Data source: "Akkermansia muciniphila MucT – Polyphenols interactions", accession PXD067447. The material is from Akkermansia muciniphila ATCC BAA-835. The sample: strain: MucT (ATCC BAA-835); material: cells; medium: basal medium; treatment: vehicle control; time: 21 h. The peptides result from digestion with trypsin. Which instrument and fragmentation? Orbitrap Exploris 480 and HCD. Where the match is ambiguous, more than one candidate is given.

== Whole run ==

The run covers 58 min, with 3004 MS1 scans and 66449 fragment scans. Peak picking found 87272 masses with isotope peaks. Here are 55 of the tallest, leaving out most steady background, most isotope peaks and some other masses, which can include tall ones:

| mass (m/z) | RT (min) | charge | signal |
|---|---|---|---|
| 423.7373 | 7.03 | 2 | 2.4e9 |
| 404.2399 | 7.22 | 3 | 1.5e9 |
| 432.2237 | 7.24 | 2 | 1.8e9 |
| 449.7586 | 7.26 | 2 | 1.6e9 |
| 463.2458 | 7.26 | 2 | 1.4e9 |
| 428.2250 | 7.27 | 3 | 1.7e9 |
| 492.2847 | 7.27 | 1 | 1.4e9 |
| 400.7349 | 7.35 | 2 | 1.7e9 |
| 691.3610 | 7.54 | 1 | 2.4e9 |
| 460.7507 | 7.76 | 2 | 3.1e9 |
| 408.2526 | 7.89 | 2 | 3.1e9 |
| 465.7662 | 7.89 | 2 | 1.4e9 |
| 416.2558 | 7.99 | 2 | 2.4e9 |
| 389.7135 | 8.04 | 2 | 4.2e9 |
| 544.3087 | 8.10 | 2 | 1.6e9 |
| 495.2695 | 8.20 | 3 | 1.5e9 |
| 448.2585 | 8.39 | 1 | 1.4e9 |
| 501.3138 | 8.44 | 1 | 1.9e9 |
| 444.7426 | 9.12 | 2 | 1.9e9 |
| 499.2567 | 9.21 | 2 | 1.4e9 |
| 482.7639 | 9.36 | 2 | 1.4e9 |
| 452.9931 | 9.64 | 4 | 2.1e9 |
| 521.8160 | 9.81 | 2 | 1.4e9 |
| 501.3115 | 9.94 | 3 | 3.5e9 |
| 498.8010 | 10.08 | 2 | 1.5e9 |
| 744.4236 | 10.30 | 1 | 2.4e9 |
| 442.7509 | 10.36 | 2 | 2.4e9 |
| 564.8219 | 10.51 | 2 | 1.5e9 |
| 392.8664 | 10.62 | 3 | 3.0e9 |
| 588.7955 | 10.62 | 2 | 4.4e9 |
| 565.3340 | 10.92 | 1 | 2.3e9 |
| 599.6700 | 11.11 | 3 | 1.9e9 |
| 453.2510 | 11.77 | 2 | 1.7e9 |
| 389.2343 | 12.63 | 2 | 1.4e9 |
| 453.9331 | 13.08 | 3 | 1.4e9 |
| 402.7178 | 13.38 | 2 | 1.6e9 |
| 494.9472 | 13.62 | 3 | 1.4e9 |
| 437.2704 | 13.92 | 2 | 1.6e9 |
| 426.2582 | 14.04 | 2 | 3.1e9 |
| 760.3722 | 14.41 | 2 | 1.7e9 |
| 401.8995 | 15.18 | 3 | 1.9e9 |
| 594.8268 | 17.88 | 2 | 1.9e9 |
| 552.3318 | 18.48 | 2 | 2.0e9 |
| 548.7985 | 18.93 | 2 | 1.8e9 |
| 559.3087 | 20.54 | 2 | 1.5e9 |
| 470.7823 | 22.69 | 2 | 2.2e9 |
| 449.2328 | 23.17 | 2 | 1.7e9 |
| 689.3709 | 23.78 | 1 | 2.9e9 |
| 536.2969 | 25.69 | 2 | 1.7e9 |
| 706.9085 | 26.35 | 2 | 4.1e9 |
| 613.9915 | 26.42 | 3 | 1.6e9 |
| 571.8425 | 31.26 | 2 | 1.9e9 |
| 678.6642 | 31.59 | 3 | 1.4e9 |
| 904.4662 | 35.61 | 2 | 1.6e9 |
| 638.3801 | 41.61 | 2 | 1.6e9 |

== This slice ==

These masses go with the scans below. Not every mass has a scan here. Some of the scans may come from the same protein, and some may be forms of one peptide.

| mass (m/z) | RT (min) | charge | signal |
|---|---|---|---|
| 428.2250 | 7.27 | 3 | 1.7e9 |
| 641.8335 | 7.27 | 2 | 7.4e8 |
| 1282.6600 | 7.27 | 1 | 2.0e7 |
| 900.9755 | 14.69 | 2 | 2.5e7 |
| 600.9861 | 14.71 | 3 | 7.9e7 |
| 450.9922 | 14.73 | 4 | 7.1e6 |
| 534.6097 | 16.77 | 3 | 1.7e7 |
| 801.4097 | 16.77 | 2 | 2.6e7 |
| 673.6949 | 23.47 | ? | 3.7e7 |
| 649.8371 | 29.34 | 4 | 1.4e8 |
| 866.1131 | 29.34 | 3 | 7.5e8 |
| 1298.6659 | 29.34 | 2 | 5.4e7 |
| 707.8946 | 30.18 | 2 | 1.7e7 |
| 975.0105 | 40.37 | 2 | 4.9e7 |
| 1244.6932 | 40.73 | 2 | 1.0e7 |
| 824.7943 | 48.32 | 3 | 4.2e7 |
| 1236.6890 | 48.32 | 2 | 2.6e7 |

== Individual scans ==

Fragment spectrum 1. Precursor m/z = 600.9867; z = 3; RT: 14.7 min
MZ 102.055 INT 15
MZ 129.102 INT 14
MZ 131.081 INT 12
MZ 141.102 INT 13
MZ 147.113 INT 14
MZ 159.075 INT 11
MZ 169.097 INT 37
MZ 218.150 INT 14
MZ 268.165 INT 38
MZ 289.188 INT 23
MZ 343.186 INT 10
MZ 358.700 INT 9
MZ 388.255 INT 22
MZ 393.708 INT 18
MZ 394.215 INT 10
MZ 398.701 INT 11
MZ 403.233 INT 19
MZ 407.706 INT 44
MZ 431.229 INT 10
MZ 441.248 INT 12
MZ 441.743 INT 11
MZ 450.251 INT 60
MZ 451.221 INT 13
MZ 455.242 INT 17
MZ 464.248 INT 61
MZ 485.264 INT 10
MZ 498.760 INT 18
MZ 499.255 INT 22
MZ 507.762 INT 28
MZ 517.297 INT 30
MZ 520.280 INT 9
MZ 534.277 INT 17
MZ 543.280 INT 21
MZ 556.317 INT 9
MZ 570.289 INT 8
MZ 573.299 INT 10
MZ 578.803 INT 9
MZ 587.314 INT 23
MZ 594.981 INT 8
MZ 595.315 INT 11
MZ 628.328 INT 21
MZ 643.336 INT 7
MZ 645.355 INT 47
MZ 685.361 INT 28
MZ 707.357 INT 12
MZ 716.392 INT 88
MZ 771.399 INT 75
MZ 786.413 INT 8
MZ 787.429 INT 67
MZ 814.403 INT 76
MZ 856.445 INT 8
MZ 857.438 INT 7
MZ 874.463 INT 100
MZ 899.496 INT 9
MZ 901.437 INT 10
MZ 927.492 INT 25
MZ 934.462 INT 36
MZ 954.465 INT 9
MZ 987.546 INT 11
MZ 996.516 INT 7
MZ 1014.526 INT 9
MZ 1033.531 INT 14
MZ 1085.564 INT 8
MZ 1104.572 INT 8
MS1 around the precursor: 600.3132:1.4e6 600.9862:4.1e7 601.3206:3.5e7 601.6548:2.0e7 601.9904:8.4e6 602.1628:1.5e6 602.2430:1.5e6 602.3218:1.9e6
Interpretation: AKREAEELSAAQEVAAK
Confidence in the match: 99%
Alternative assignments: none close
Identified fragments:
mz,ion
874.46,y9
716.39,y7
814.40,b7
787.43,y8
464.25,b8++
645.36,y6
407.71,b7++
517.30,y5
507.76,b9++
685.36,b6
927.49,b8
289.19,y3
388.26,y4
499.26,b9-NH3++
628.33,y6-NH3
543.28,b10++
498.76,b9-H2O++
534.28,b10-H2O++
455.24,b8-H2O++
102.06,imm(E)
129.10,y1-H2O
147.11,y1
218.15,y2
707.36,b13++
131.08,internal SA-CO
398.70,b7-H2O++
987.55,y10
159.08,internal SA
595.32,precursor-NH3+++
394.22,y8++
343.19,b6++
556.32,b5
358.70,y7++
899.50,a8
1014.53,b9
578.80,b11++
594.98,precursor-H2O+++
786.41,a7
1085.56,b10
856.45,y9-H2O
570.29,b11-NH3++
996.52,b9-H2O
857.44,y9-NH3

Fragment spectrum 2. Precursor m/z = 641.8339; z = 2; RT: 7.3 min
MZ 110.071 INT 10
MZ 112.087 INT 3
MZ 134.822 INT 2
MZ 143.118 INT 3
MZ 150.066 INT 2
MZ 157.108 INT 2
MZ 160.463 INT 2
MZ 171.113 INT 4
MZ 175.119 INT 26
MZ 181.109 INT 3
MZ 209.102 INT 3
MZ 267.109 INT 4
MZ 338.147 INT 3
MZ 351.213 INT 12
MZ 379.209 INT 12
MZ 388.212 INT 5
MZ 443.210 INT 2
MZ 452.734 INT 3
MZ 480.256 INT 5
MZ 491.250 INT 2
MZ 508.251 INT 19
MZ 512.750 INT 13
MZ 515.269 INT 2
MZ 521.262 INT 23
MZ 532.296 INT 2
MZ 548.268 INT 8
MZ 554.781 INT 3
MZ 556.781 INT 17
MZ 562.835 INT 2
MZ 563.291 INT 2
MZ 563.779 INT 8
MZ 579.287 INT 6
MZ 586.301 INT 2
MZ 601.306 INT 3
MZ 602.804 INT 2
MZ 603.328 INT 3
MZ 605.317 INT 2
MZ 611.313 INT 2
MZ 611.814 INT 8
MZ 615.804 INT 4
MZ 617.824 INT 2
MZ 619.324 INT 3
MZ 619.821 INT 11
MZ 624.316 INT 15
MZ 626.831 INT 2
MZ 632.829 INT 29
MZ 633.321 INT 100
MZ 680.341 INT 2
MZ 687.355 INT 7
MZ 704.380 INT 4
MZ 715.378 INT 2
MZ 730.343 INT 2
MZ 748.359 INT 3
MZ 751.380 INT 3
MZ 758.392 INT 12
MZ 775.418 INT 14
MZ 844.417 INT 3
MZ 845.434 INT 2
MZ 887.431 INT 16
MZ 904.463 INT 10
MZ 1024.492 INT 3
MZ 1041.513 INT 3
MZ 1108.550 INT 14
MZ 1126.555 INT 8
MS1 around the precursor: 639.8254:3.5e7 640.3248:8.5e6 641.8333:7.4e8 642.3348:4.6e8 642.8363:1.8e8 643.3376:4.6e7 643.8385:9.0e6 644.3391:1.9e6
Interpretation: GLAHEATASNRR
Confidence in the match: 99%
Alternative assignments: none close
Identified fragments:
mz,ion
633.32,precursor-NH3++
632.83,precursor-H2O++
175.12,y1
521.26,y9++
508.25,b5
556.78,y10++
887.43,y8-NH3
1108.55,b11
775.42,y7
512.75,y9-NH3++
379.21,b4
351.21,a4
758.39,y7-NH3
904.46,y8
110.07,imm(H)
548.27,y10-NH3++
687.36,y6-NH3
579.29,b6
388.21,y7++
480.26,a5
704.38,y6
171.11,b2
267.11,internal HE
338.15,internal AHE
1041.51,y9
112.09,imm(R-NH3)
209.10,internal AH
554.78,b11++
143.12,a2
603.33,y5
452.73,y8++
181.11,internal AH-CO
751.38,b8
1024.49,y9-NH3
680.34,b7
586.30,y5-NH3
532.30,y4
157.11,y1-H2O
515.27,y4-NH3

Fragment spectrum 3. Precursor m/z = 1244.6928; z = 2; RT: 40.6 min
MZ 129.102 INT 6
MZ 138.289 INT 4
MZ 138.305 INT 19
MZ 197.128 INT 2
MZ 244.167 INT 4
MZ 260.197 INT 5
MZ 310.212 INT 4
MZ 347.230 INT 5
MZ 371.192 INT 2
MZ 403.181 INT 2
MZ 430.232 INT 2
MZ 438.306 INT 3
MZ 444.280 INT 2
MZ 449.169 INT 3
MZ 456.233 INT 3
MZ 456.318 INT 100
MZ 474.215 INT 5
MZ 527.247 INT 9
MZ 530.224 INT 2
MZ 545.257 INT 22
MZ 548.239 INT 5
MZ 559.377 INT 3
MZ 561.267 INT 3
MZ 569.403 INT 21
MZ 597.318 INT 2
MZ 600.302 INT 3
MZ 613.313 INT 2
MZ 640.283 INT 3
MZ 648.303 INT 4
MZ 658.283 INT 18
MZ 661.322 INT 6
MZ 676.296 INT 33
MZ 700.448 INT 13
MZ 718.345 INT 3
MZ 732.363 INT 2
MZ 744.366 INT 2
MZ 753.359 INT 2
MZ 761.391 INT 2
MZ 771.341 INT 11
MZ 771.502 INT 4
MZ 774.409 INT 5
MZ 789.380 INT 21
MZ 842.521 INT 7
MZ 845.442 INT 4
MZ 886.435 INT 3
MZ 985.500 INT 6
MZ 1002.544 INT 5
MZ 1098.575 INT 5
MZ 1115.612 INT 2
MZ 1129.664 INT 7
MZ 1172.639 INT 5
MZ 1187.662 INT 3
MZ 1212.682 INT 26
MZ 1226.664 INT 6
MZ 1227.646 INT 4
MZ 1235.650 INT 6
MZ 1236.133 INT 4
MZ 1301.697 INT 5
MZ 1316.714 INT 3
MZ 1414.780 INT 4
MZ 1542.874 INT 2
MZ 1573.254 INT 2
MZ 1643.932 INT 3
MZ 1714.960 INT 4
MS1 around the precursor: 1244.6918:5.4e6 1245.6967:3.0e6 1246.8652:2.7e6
Interpretation: ATM[+15.9949]EVILATKIEGLGAEADLVTVK
Confidence in the match: 90%
Alternative assignments: none close
Identified fragments:
mz,ion
1212.68,precursor-CH4SO++
129.10,y1-H2O
661.32,b6
1002.54,y10
548.24,b5
1301.70,y13
1172.64,y12
347.23,y3
774.41,b7
845.44,b8
1414.78,y14
1714.96,y17
1643.93,y16
1316.71,b12
559.38,y5
1187.66,b11
449.17,b4
1542.87,y15
530.22,b5-H2O

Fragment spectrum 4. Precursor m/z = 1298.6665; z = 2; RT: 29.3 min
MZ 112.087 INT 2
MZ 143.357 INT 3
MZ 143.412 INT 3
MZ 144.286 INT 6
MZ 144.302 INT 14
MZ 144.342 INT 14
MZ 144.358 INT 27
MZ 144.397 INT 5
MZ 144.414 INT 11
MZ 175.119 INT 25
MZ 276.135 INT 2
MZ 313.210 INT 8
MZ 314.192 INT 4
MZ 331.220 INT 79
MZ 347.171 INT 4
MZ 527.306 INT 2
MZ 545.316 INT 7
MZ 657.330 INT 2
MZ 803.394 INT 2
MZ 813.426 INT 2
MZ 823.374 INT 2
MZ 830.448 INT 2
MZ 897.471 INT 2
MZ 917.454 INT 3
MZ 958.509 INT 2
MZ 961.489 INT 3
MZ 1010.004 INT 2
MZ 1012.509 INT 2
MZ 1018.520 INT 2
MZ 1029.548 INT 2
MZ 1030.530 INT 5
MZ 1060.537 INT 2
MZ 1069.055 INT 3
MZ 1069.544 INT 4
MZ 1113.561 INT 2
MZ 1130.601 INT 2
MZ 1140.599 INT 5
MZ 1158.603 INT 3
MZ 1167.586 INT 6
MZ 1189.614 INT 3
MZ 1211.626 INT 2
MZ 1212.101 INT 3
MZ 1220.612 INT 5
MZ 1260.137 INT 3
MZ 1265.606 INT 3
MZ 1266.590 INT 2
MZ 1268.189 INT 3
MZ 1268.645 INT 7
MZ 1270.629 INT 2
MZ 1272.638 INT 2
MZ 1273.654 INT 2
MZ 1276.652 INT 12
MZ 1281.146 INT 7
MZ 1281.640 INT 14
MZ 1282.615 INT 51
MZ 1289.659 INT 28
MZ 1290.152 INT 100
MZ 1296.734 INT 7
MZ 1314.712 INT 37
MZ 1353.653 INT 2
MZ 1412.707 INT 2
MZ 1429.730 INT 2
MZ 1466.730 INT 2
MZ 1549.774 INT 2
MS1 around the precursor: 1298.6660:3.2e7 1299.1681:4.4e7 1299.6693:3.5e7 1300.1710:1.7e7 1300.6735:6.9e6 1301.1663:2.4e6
Interpretation: AFGAITNQNIHDALTAQGVEVDRR
Confidence in the match: 99%
Alternative assignments: none close
Identified fragments:
mz,ion
1290.15,precursor-NH3++
331.22,y2
1282.62,b12
1314.71,y12
1289.66,precursor-H2O++
175.12,y1
313.21,y2-H2O
545.32,y4
1167.59,b11
1030.53,b10
314.19,y2-NH3
347.17,b4
1265.61,b12-NH3
961.49,y17++
1189.61,y22++
1069.06,y19++
917.45,b9
527.31,y4-H2O
112.09,imm(R-NH3)
1113.56,y10-NH3
1429.73,y13
1353.65,b13
1012.51,b10-H2O
1412.71,y13-NH3
1466.73,b14
276.14,b3
830.45,y7
1018.52,y18++
1010.00,y18-NH3++
1549.77,b15-H2O
813.43,y7-NH3
657.33,b7-H2O
897.47,y16++
1211.63,b23++
958.51,y8
1029.55,y9
803.39,b8
1060.54,y19-NH3++
1130.60,y10

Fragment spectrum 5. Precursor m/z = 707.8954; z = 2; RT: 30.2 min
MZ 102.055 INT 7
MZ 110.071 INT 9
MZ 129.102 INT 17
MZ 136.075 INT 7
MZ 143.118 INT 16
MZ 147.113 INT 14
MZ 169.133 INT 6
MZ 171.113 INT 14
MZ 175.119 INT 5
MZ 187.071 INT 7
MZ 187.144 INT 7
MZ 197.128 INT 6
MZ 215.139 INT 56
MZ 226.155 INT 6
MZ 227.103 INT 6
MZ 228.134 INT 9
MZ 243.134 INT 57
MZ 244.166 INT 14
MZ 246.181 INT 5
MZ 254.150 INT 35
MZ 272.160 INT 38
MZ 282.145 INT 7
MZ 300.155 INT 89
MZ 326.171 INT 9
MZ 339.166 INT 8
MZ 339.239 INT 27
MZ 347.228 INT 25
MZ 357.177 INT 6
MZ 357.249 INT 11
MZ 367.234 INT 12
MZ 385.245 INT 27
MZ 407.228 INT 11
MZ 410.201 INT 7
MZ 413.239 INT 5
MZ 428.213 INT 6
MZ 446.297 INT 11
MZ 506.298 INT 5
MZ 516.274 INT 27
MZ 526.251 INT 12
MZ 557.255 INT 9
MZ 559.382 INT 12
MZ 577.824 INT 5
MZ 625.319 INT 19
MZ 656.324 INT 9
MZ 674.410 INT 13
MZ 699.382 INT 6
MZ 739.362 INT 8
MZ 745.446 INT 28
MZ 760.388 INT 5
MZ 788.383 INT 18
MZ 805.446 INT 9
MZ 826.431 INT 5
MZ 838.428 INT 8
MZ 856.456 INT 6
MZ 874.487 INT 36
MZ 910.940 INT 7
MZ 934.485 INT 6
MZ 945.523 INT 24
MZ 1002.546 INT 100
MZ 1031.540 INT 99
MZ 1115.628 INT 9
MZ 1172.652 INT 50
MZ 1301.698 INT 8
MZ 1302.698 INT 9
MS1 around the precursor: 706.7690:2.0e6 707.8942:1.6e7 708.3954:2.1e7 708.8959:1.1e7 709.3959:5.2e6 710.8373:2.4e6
Relative to scan 3, this peptide measures about 1073.59 Da lighter. Recurring here: scan 3's y3, y5, y10, y12 and y13.
Interpretation: IEGLGAEADLVTVK
Confidence in the match: 99%
Alternative assignments: none close
Identified fragments:
mz,ion
1002.55,y10
300.16,b3
243.13,b2
215.14,a2
1172.65,y12
272.16,a3
874.49,y8
745.45,y7
347.23,y3
945.52,y9
129.10,y1-H2O
147.11,y1
674.41,y6
559.38,y5
446.30,y4
228.13,internal GLG
1115.63,y11
1301.70,y13
187.07,internal EG
282.15,b3-H2O
102.06,imm(E)
357.18,internal EGLG
699.38,precursor-NH3++
246.18,y2
413.24,b4
577.82,y12-H2O++
Probable co-eluting peptide: LGTIPEVAEVYPK, 2+, precursor 708.39. Ions: b2 171.11, y2 244.17, b4 385.25, y3 407.23, y4 506.30, y7 805.45, y8 934.49, y9 1031.54, y12 1302.70

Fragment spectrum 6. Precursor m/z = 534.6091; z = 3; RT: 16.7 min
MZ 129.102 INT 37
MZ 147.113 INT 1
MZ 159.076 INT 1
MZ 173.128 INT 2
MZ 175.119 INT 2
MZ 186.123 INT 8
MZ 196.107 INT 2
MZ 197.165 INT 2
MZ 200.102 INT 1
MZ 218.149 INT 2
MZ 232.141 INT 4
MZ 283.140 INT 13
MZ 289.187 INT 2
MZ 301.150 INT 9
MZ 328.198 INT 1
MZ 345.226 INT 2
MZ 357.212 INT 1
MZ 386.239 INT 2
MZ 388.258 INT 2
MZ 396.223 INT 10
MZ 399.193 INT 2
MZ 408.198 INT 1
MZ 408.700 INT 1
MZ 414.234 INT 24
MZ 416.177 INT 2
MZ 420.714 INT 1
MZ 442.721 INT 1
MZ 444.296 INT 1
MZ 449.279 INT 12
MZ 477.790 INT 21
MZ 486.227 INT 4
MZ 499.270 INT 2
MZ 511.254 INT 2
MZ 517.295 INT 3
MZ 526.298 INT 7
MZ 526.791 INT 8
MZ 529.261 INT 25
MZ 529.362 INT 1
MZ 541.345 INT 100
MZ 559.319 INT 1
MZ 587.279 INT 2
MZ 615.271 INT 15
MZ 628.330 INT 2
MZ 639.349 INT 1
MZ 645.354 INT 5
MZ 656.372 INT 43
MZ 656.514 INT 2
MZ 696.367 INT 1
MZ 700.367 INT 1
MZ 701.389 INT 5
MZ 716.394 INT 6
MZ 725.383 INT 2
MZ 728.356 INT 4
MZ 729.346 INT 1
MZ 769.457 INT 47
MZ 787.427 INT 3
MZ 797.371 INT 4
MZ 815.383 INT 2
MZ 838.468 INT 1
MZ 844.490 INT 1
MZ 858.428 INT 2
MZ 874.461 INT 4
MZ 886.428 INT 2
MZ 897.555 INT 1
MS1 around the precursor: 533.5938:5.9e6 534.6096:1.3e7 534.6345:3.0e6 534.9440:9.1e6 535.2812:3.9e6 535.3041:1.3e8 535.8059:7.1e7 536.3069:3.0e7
Compared with scan 1, the neutral mass is about 199.13 Da lighter. Shared peaks include scan 1's y2, y3, y4, y5, y6, y7, y8 and y9. Moved by the same mass, divided by the ion's charge: scan 1's b6 to 486.23 (b4 here), b7 to 615.27 (b5 here), b8 to 728.36 (b6 here), b9 to 815.38 (b7 here), b9++ to 408.20 (b7++ here).
Interpretation: REAEELSAAQEVAAK
Confidence in the match: 90%
Alternative assignments: none close
Identified fragments:
mz,ion
129.10,y1-H2O
615.27,b5
716.39,y7
645.35,y6
874.46,y9
797.37,b7-H2O
728.36,b6
486.23,b4
787.43,y8
517.30,y5
886.43,b8
628.33,y6-NH3
399.19,b7-H2O++
289.19,y3
587.28,a5
388.26,y4
815.38,b7
218.15,y2
858.43,a8
408.20,b7++
147.11,y1
Probable co-eluting peptide: DGKLDPVIGR, 2+, precursor 535.30. Ions: y1 175.12, y2 232.14, b3 301.15, y3 345.23, b4 414.23, y4 444.30, b5 529.26, y5 541.35, y6 656.37, b7 725.38, y7 769.46, b8 838.47, y8 897.56

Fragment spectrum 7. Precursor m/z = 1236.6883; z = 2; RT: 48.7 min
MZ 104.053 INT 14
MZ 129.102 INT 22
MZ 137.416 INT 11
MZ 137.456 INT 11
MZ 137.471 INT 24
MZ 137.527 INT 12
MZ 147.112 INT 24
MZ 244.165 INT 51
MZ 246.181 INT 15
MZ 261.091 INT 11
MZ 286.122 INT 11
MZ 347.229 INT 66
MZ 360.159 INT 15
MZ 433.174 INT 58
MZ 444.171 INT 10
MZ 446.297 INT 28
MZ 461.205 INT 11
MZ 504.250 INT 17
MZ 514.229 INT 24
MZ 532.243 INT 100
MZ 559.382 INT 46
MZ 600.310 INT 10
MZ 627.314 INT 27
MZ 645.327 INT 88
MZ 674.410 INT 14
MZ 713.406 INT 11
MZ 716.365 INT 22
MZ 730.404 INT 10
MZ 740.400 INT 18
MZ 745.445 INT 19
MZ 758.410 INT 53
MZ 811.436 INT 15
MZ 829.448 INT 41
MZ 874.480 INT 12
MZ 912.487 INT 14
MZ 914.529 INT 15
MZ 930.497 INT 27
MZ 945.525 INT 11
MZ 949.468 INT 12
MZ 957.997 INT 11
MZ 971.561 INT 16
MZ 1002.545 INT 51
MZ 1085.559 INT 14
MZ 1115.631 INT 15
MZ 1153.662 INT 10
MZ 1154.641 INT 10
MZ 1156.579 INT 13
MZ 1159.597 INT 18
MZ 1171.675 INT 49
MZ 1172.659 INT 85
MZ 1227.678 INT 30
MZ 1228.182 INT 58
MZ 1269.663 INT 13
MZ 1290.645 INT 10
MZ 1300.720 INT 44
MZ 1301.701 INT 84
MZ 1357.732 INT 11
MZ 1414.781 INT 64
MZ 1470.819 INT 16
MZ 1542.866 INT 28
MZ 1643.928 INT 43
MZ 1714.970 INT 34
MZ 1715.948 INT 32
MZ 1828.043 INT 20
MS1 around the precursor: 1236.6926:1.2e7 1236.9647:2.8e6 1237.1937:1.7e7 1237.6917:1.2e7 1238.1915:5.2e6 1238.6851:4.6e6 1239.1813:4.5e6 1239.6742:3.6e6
Compared with scan 3, the neutral mass is about 16.01 Da lighter. The peaks in common include that scan's y5, y10, y12, y13, y14, y15, y16 and y17. Moved by the same mass: scan 3's b5 to 532.24, b6 to 645.33, b7 to 758.41, b8 to 829.45, b11 to 1171.68.
Interpretation: ATMEVILATKIEGLGAEADLVTVK
Confidence in the match: 99%
Alternative assignments: none close
Identified fragments:
mz,ion
532.24,b5
645.33,b6
1172.66,y12
1301.70,y13
347.23,y3
1414.78,y14
1228.18,precursor-NH3++
433.17,b4
758.41,b7
1002.55,y10
1171.68,b11
559.38,y5
1300.72,b12
1643.93,y16
829.45,b8
1714.97,y17
1227.68,precursor-H2O++
1542.87,y15
446.30,y4
930.50,b9
627.31,b6-H2O
514.23,b5-H2O
147.11,y1
129.10,y1-H2O
1828.04,y18
745.45,y7
740.40,b7-H2O
504.25,a5
1470.82,b14
246.18,y2
914.53,y18++
360.16,internal MEV
1115.63,y11
811.44,b8-H2O
104.05,imm(M)
674.41,y6
912.49,b9-H2O
874.48,y8
1357.73,b13
945.53,y9
461.21,internal TMEV
261.09,internal ME
286.12,b3-H2O
1154.64,b11-NH3
1153.66,b11-H2O

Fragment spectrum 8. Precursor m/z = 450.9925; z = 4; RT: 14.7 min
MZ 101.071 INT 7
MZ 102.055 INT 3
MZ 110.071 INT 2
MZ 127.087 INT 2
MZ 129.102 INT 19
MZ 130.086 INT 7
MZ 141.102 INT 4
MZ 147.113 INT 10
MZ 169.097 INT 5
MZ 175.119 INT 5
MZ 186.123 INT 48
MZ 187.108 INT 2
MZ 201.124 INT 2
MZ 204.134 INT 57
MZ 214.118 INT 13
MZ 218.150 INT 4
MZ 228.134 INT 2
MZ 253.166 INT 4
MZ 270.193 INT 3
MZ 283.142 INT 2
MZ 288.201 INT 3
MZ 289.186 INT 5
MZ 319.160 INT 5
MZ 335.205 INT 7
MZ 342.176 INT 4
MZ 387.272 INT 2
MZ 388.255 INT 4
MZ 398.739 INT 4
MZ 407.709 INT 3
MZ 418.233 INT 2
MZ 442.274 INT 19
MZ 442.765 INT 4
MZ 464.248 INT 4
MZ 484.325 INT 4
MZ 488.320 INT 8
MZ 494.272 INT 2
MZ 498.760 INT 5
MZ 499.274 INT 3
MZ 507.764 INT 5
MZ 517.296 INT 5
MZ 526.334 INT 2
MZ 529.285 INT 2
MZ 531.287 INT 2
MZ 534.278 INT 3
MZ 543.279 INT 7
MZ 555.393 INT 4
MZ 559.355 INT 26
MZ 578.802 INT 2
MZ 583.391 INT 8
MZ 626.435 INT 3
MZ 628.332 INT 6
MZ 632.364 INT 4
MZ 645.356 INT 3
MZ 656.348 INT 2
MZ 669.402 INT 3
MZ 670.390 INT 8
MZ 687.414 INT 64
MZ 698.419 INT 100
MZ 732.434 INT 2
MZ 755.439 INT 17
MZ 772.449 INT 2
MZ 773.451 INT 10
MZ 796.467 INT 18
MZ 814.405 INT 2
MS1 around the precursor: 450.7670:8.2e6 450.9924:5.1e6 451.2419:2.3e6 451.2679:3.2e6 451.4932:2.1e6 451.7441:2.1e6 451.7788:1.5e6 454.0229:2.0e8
The same neutral mass as scan 1, in a different charge state and at about the same time. The peaks in common include that scan's b10++, b11++, y1, y2, y3, y4, y5 and y6.
Interpretation: AKREAEELSAAQEVAAK
Confidence in the match: 90%
Alternative assignments: none close
Identified fragments:
mz,ion
129.10,y1-H2O
147.11,y1
543.28,b10++
101.07,imm(Q)
130.09,y1-NH3
628.33,y6-NH3
517.30,y5
507.76,b9++
498.76,b9-H2O++
289.19,y3
388.26,y4
218.15,y2
464.25,b8++
534.28,b10-H2O++
102.06,imm(E)
645.36,y6
407.71,b7++
578.80,b11++
494.27,y10++
201.12,y2-NH3
814.41,b7
Probable co-eluting peptide: NVQATVLR, 2+, precursor 450.77. Ions: y1 175.12, b2 214.12, y2 288.20, b3 342.18, y3 387.27, y4 488.32, y5 559.36, y6 687.41

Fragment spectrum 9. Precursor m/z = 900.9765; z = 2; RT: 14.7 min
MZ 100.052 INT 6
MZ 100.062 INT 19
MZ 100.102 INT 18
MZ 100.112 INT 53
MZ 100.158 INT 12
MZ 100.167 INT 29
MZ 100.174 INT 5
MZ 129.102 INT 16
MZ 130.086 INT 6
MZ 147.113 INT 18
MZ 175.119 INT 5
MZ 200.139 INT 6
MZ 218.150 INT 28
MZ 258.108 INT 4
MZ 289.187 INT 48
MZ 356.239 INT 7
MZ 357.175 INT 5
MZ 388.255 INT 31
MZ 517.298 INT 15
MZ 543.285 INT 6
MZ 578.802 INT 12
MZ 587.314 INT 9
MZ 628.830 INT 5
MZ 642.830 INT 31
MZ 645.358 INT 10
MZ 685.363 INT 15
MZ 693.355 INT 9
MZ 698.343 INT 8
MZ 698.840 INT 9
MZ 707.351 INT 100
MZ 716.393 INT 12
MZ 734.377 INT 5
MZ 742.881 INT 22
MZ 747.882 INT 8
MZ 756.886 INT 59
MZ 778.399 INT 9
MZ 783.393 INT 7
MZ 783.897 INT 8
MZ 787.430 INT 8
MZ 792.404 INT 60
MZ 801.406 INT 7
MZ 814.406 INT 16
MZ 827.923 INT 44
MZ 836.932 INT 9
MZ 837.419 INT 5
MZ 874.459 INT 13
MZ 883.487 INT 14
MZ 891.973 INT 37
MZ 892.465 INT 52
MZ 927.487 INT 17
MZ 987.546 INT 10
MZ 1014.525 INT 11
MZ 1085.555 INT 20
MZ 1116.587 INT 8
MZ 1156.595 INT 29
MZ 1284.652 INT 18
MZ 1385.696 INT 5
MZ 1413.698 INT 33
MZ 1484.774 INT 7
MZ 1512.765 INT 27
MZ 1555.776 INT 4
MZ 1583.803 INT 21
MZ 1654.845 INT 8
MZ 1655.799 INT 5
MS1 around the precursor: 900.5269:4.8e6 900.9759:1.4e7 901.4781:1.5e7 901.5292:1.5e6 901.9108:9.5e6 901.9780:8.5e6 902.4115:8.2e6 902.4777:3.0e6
Same neutral mass as scan 1, in a different charge state and at about the same time. Shared peaks include that scan's y3, y4, y5, y6, y7, y8, y9 and y10.
Interpretation: AKREAEELSAAQEVAAK
Confidence in the match: 99%
Alternative assignments: none close
Identified fragments:
mz,ion
707.35,b13++
792.40,b15++
756.89,b14++
892.47,precursor-NH3++
289.19,y3
827.92,b16++
891.97,precursor-H2O++
1413.70,b13
388.26,y4
642.83,b12++
1156.60,b11
218.15,y2
1512.77,b14
1583.80,b15
1085.56,b10
1284.65,b12
147.11,y1
927.49,b8
814.41,b7
129.10,y1-H2O
517.30,y5
685.36,b6
874.46,y9
578.80,b11++
716.39,y7
1014.53,b9
987.55,y10
645.36,y6
698.84,b13-NH3++
1116.59,y11
783.90,b15-NH3++
1654.85,b16
787.43,y8
747.88,b14-H2O++
698.34,b13-H2O++
783.39,b15-H2O++
1484.77,a14
801.41,y15++
356.24,b3
130.09,y1-NH3
543.29,b10++
200.14,b2
1385.70,a13
357.18,internal QEV
258.11,internal QE

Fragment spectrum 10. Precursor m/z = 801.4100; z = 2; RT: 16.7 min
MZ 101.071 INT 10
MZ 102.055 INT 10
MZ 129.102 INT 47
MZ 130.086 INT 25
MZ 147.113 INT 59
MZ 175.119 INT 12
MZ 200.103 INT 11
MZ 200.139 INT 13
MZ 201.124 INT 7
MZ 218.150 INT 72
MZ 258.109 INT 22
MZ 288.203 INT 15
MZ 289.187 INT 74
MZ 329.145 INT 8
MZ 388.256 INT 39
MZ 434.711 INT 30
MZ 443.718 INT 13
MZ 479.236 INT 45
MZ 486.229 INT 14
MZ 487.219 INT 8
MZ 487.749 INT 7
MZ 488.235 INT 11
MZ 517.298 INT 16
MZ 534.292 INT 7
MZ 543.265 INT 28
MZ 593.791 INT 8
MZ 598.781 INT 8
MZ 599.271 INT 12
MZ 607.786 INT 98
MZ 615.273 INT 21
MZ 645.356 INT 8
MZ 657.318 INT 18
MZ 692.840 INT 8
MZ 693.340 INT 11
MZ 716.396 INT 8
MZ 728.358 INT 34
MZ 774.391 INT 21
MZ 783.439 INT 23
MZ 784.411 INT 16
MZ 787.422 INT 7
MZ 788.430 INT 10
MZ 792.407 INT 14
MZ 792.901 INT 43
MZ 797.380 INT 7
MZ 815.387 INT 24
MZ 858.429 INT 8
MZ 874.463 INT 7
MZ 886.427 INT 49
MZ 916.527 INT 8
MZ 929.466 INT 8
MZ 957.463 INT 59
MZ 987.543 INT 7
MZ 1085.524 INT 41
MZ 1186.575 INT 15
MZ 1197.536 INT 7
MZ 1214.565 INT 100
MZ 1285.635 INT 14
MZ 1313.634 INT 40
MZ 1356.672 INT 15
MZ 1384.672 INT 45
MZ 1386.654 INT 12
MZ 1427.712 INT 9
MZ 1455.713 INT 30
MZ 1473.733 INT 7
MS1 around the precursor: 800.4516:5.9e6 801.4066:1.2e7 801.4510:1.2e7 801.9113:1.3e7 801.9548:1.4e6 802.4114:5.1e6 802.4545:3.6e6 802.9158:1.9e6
Same neutral mass as scan 6, in a different charge state and at about the same time. The peaks in common include that scan's y1, y2, y3, y4, y5, y6, y7 and y9.
Interpretation: REAEELSAAQEVAAK
Confidence in the match: 99%
Alternative assignments: none close
Identified fragments:
mz,ion
1214.57,b11
607.79,b11++
289.19,y3
218.15,y2
147.11,y1
957.46,b9
886.43,b8
129.10,y1-H2O
479.24,b9++
1384.67,b13
792.90,precursor-NH3++
1085.52,b10
1313.63,b12
388.26,y4
728.36,b6
1455.71,b14
434.71,b8-H2O++
543.27,b10++
130.09,y1-NH3
815.39,b7
258.11,internal QE
615.27,b5
657.32,b12++
517.30,y5
1356.67,a13
1186.58,a11
792.41,precursor-H2O++
486.23,b4
1285.64,a12
443.72,b8++
200.14,y2-H2O
599.27,b11-NH3++
200.10,internal AQ
693.34,b13++ isotope
101.07,imm(Q)
102.06,imm(E)
1427.71,y14-H2O
329.15,internal AQE
692.84,b13++
598.78,b11-H2O++
929.47,a9
858.43,a8
645.36,y6
716.40,y7
987.54,y10
201.12,y2-NH3
797.38,b7-H2O
874.46,y9
1197.54,b11-NH3

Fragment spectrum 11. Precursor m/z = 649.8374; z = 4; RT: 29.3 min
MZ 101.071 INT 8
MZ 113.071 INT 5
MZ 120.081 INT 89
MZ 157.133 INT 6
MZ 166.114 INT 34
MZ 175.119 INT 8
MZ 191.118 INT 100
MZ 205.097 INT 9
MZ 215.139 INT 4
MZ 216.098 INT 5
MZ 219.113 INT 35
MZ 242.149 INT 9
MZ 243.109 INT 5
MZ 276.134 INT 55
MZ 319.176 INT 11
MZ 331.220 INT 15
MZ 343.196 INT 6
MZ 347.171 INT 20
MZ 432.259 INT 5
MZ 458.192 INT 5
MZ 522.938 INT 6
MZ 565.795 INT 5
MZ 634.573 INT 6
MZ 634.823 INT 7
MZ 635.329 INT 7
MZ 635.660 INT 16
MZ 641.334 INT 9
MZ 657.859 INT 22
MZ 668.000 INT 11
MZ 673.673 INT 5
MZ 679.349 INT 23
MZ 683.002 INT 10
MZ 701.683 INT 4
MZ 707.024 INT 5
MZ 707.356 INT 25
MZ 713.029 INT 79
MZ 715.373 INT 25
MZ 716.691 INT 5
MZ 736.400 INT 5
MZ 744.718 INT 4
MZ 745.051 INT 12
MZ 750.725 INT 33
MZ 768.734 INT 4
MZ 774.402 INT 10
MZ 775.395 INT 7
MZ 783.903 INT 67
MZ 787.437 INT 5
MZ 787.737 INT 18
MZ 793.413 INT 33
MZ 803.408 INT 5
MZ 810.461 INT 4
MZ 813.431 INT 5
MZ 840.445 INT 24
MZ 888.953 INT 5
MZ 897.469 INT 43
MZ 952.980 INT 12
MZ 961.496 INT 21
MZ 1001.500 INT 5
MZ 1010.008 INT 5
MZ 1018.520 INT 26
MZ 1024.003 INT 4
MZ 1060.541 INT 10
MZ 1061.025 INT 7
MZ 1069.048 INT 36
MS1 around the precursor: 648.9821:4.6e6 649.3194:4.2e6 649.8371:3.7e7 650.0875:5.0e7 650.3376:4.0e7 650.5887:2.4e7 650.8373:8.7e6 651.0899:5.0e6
Same neutral mass as scan 4, in a different charge state and at about the same time. Recurring here: that scan's b4, b8, y1, y2, y16++, y17++, y18++ and y19++.
Interpretation: AFGAITNQNIHDALTAQGVEVDRR
Confidence in the match: 99%
Alternative assignments: none close
Identified fragments:
mz,ion
191.12,a2
120.08,imm(F)
713.03,y19+++
783.90,y14++
276.13,b3
897.47,y16++
1069.05,y19++
219.11,b2
166.11,y2++
793.41,y22+++
750.73,y20+++
1018.52,y18++
715.37,y13++
840.45,y15++
679.35,y18+++
657.86,y12++
961.50,y17++
347.17,b4
331.22,y2
952.98,b19-H2O++
319.18,a4
774.40,y21+++
205.10,internal FG
641.33,y17+++
242.15,internal GAI
101.07,imm(Q)
175.12,y1
775.40,b15-H2O++
522.94,y14+++
343.20,internal GAIT
888.95,y16-NH3++
243.11,internal NQ
1010.01,y18-NH3++
216.10,internal TN
565.80,y10++
803.41,b8
215.14,internal IT

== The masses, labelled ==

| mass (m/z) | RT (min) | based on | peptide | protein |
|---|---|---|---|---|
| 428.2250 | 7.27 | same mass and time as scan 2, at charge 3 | GLAHEATASNRR | rplI |
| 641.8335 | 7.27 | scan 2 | GLAHEATASNRR | rplI |
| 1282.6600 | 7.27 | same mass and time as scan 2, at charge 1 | GLAHEATASNRR | rplI |
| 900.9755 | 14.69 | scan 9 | AKREAEELSAAQEVAAK | rplI |
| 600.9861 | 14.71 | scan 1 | AKREAEELSAAQEVAAK | rplI |
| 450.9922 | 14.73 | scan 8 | AKREAEELSAAQEVAAK | rplI |
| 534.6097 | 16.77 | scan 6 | REAEELSAAQEVAAK | rplI |
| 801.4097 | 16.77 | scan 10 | REAEELSAAQEVAAK | rplI |
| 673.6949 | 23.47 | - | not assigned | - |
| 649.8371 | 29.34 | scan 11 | AFGAITNQNIHDALTAQGVEVDRR | rplI |
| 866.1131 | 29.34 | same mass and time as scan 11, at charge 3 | AFGAITNQNIHDALTAQGVEVDRR | rplI |
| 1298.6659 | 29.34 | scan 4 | AFGAITNQNIHDALTAQGVEVDRR | rplI |
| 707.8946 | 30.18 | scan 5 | IEGLGAEADLVTVK | rplI |
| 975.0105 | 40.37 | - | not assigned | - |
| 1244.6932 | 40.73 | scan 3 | ATM[+15.9949]EVILATKIEGLGAEADLVTVK | rplI |
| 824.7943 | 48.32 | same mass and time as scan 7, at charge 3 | ATMEVILATKIEGLGAEADLVTVK | rplI |
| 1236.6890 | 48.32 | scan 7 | ATMEVILATKIEGLGAEADLVTVK | rplI |

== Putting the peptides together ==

- Scans 1, 2, 3, 4, 5, 6, 7, 8, 9, 10 and 11: 6 peptides of Large ribosomal subunit protein bL9 (rplI, B2URE5). These scans cover residues 2-25, 37-48, 58-74 and 92-115 of its 151 residues.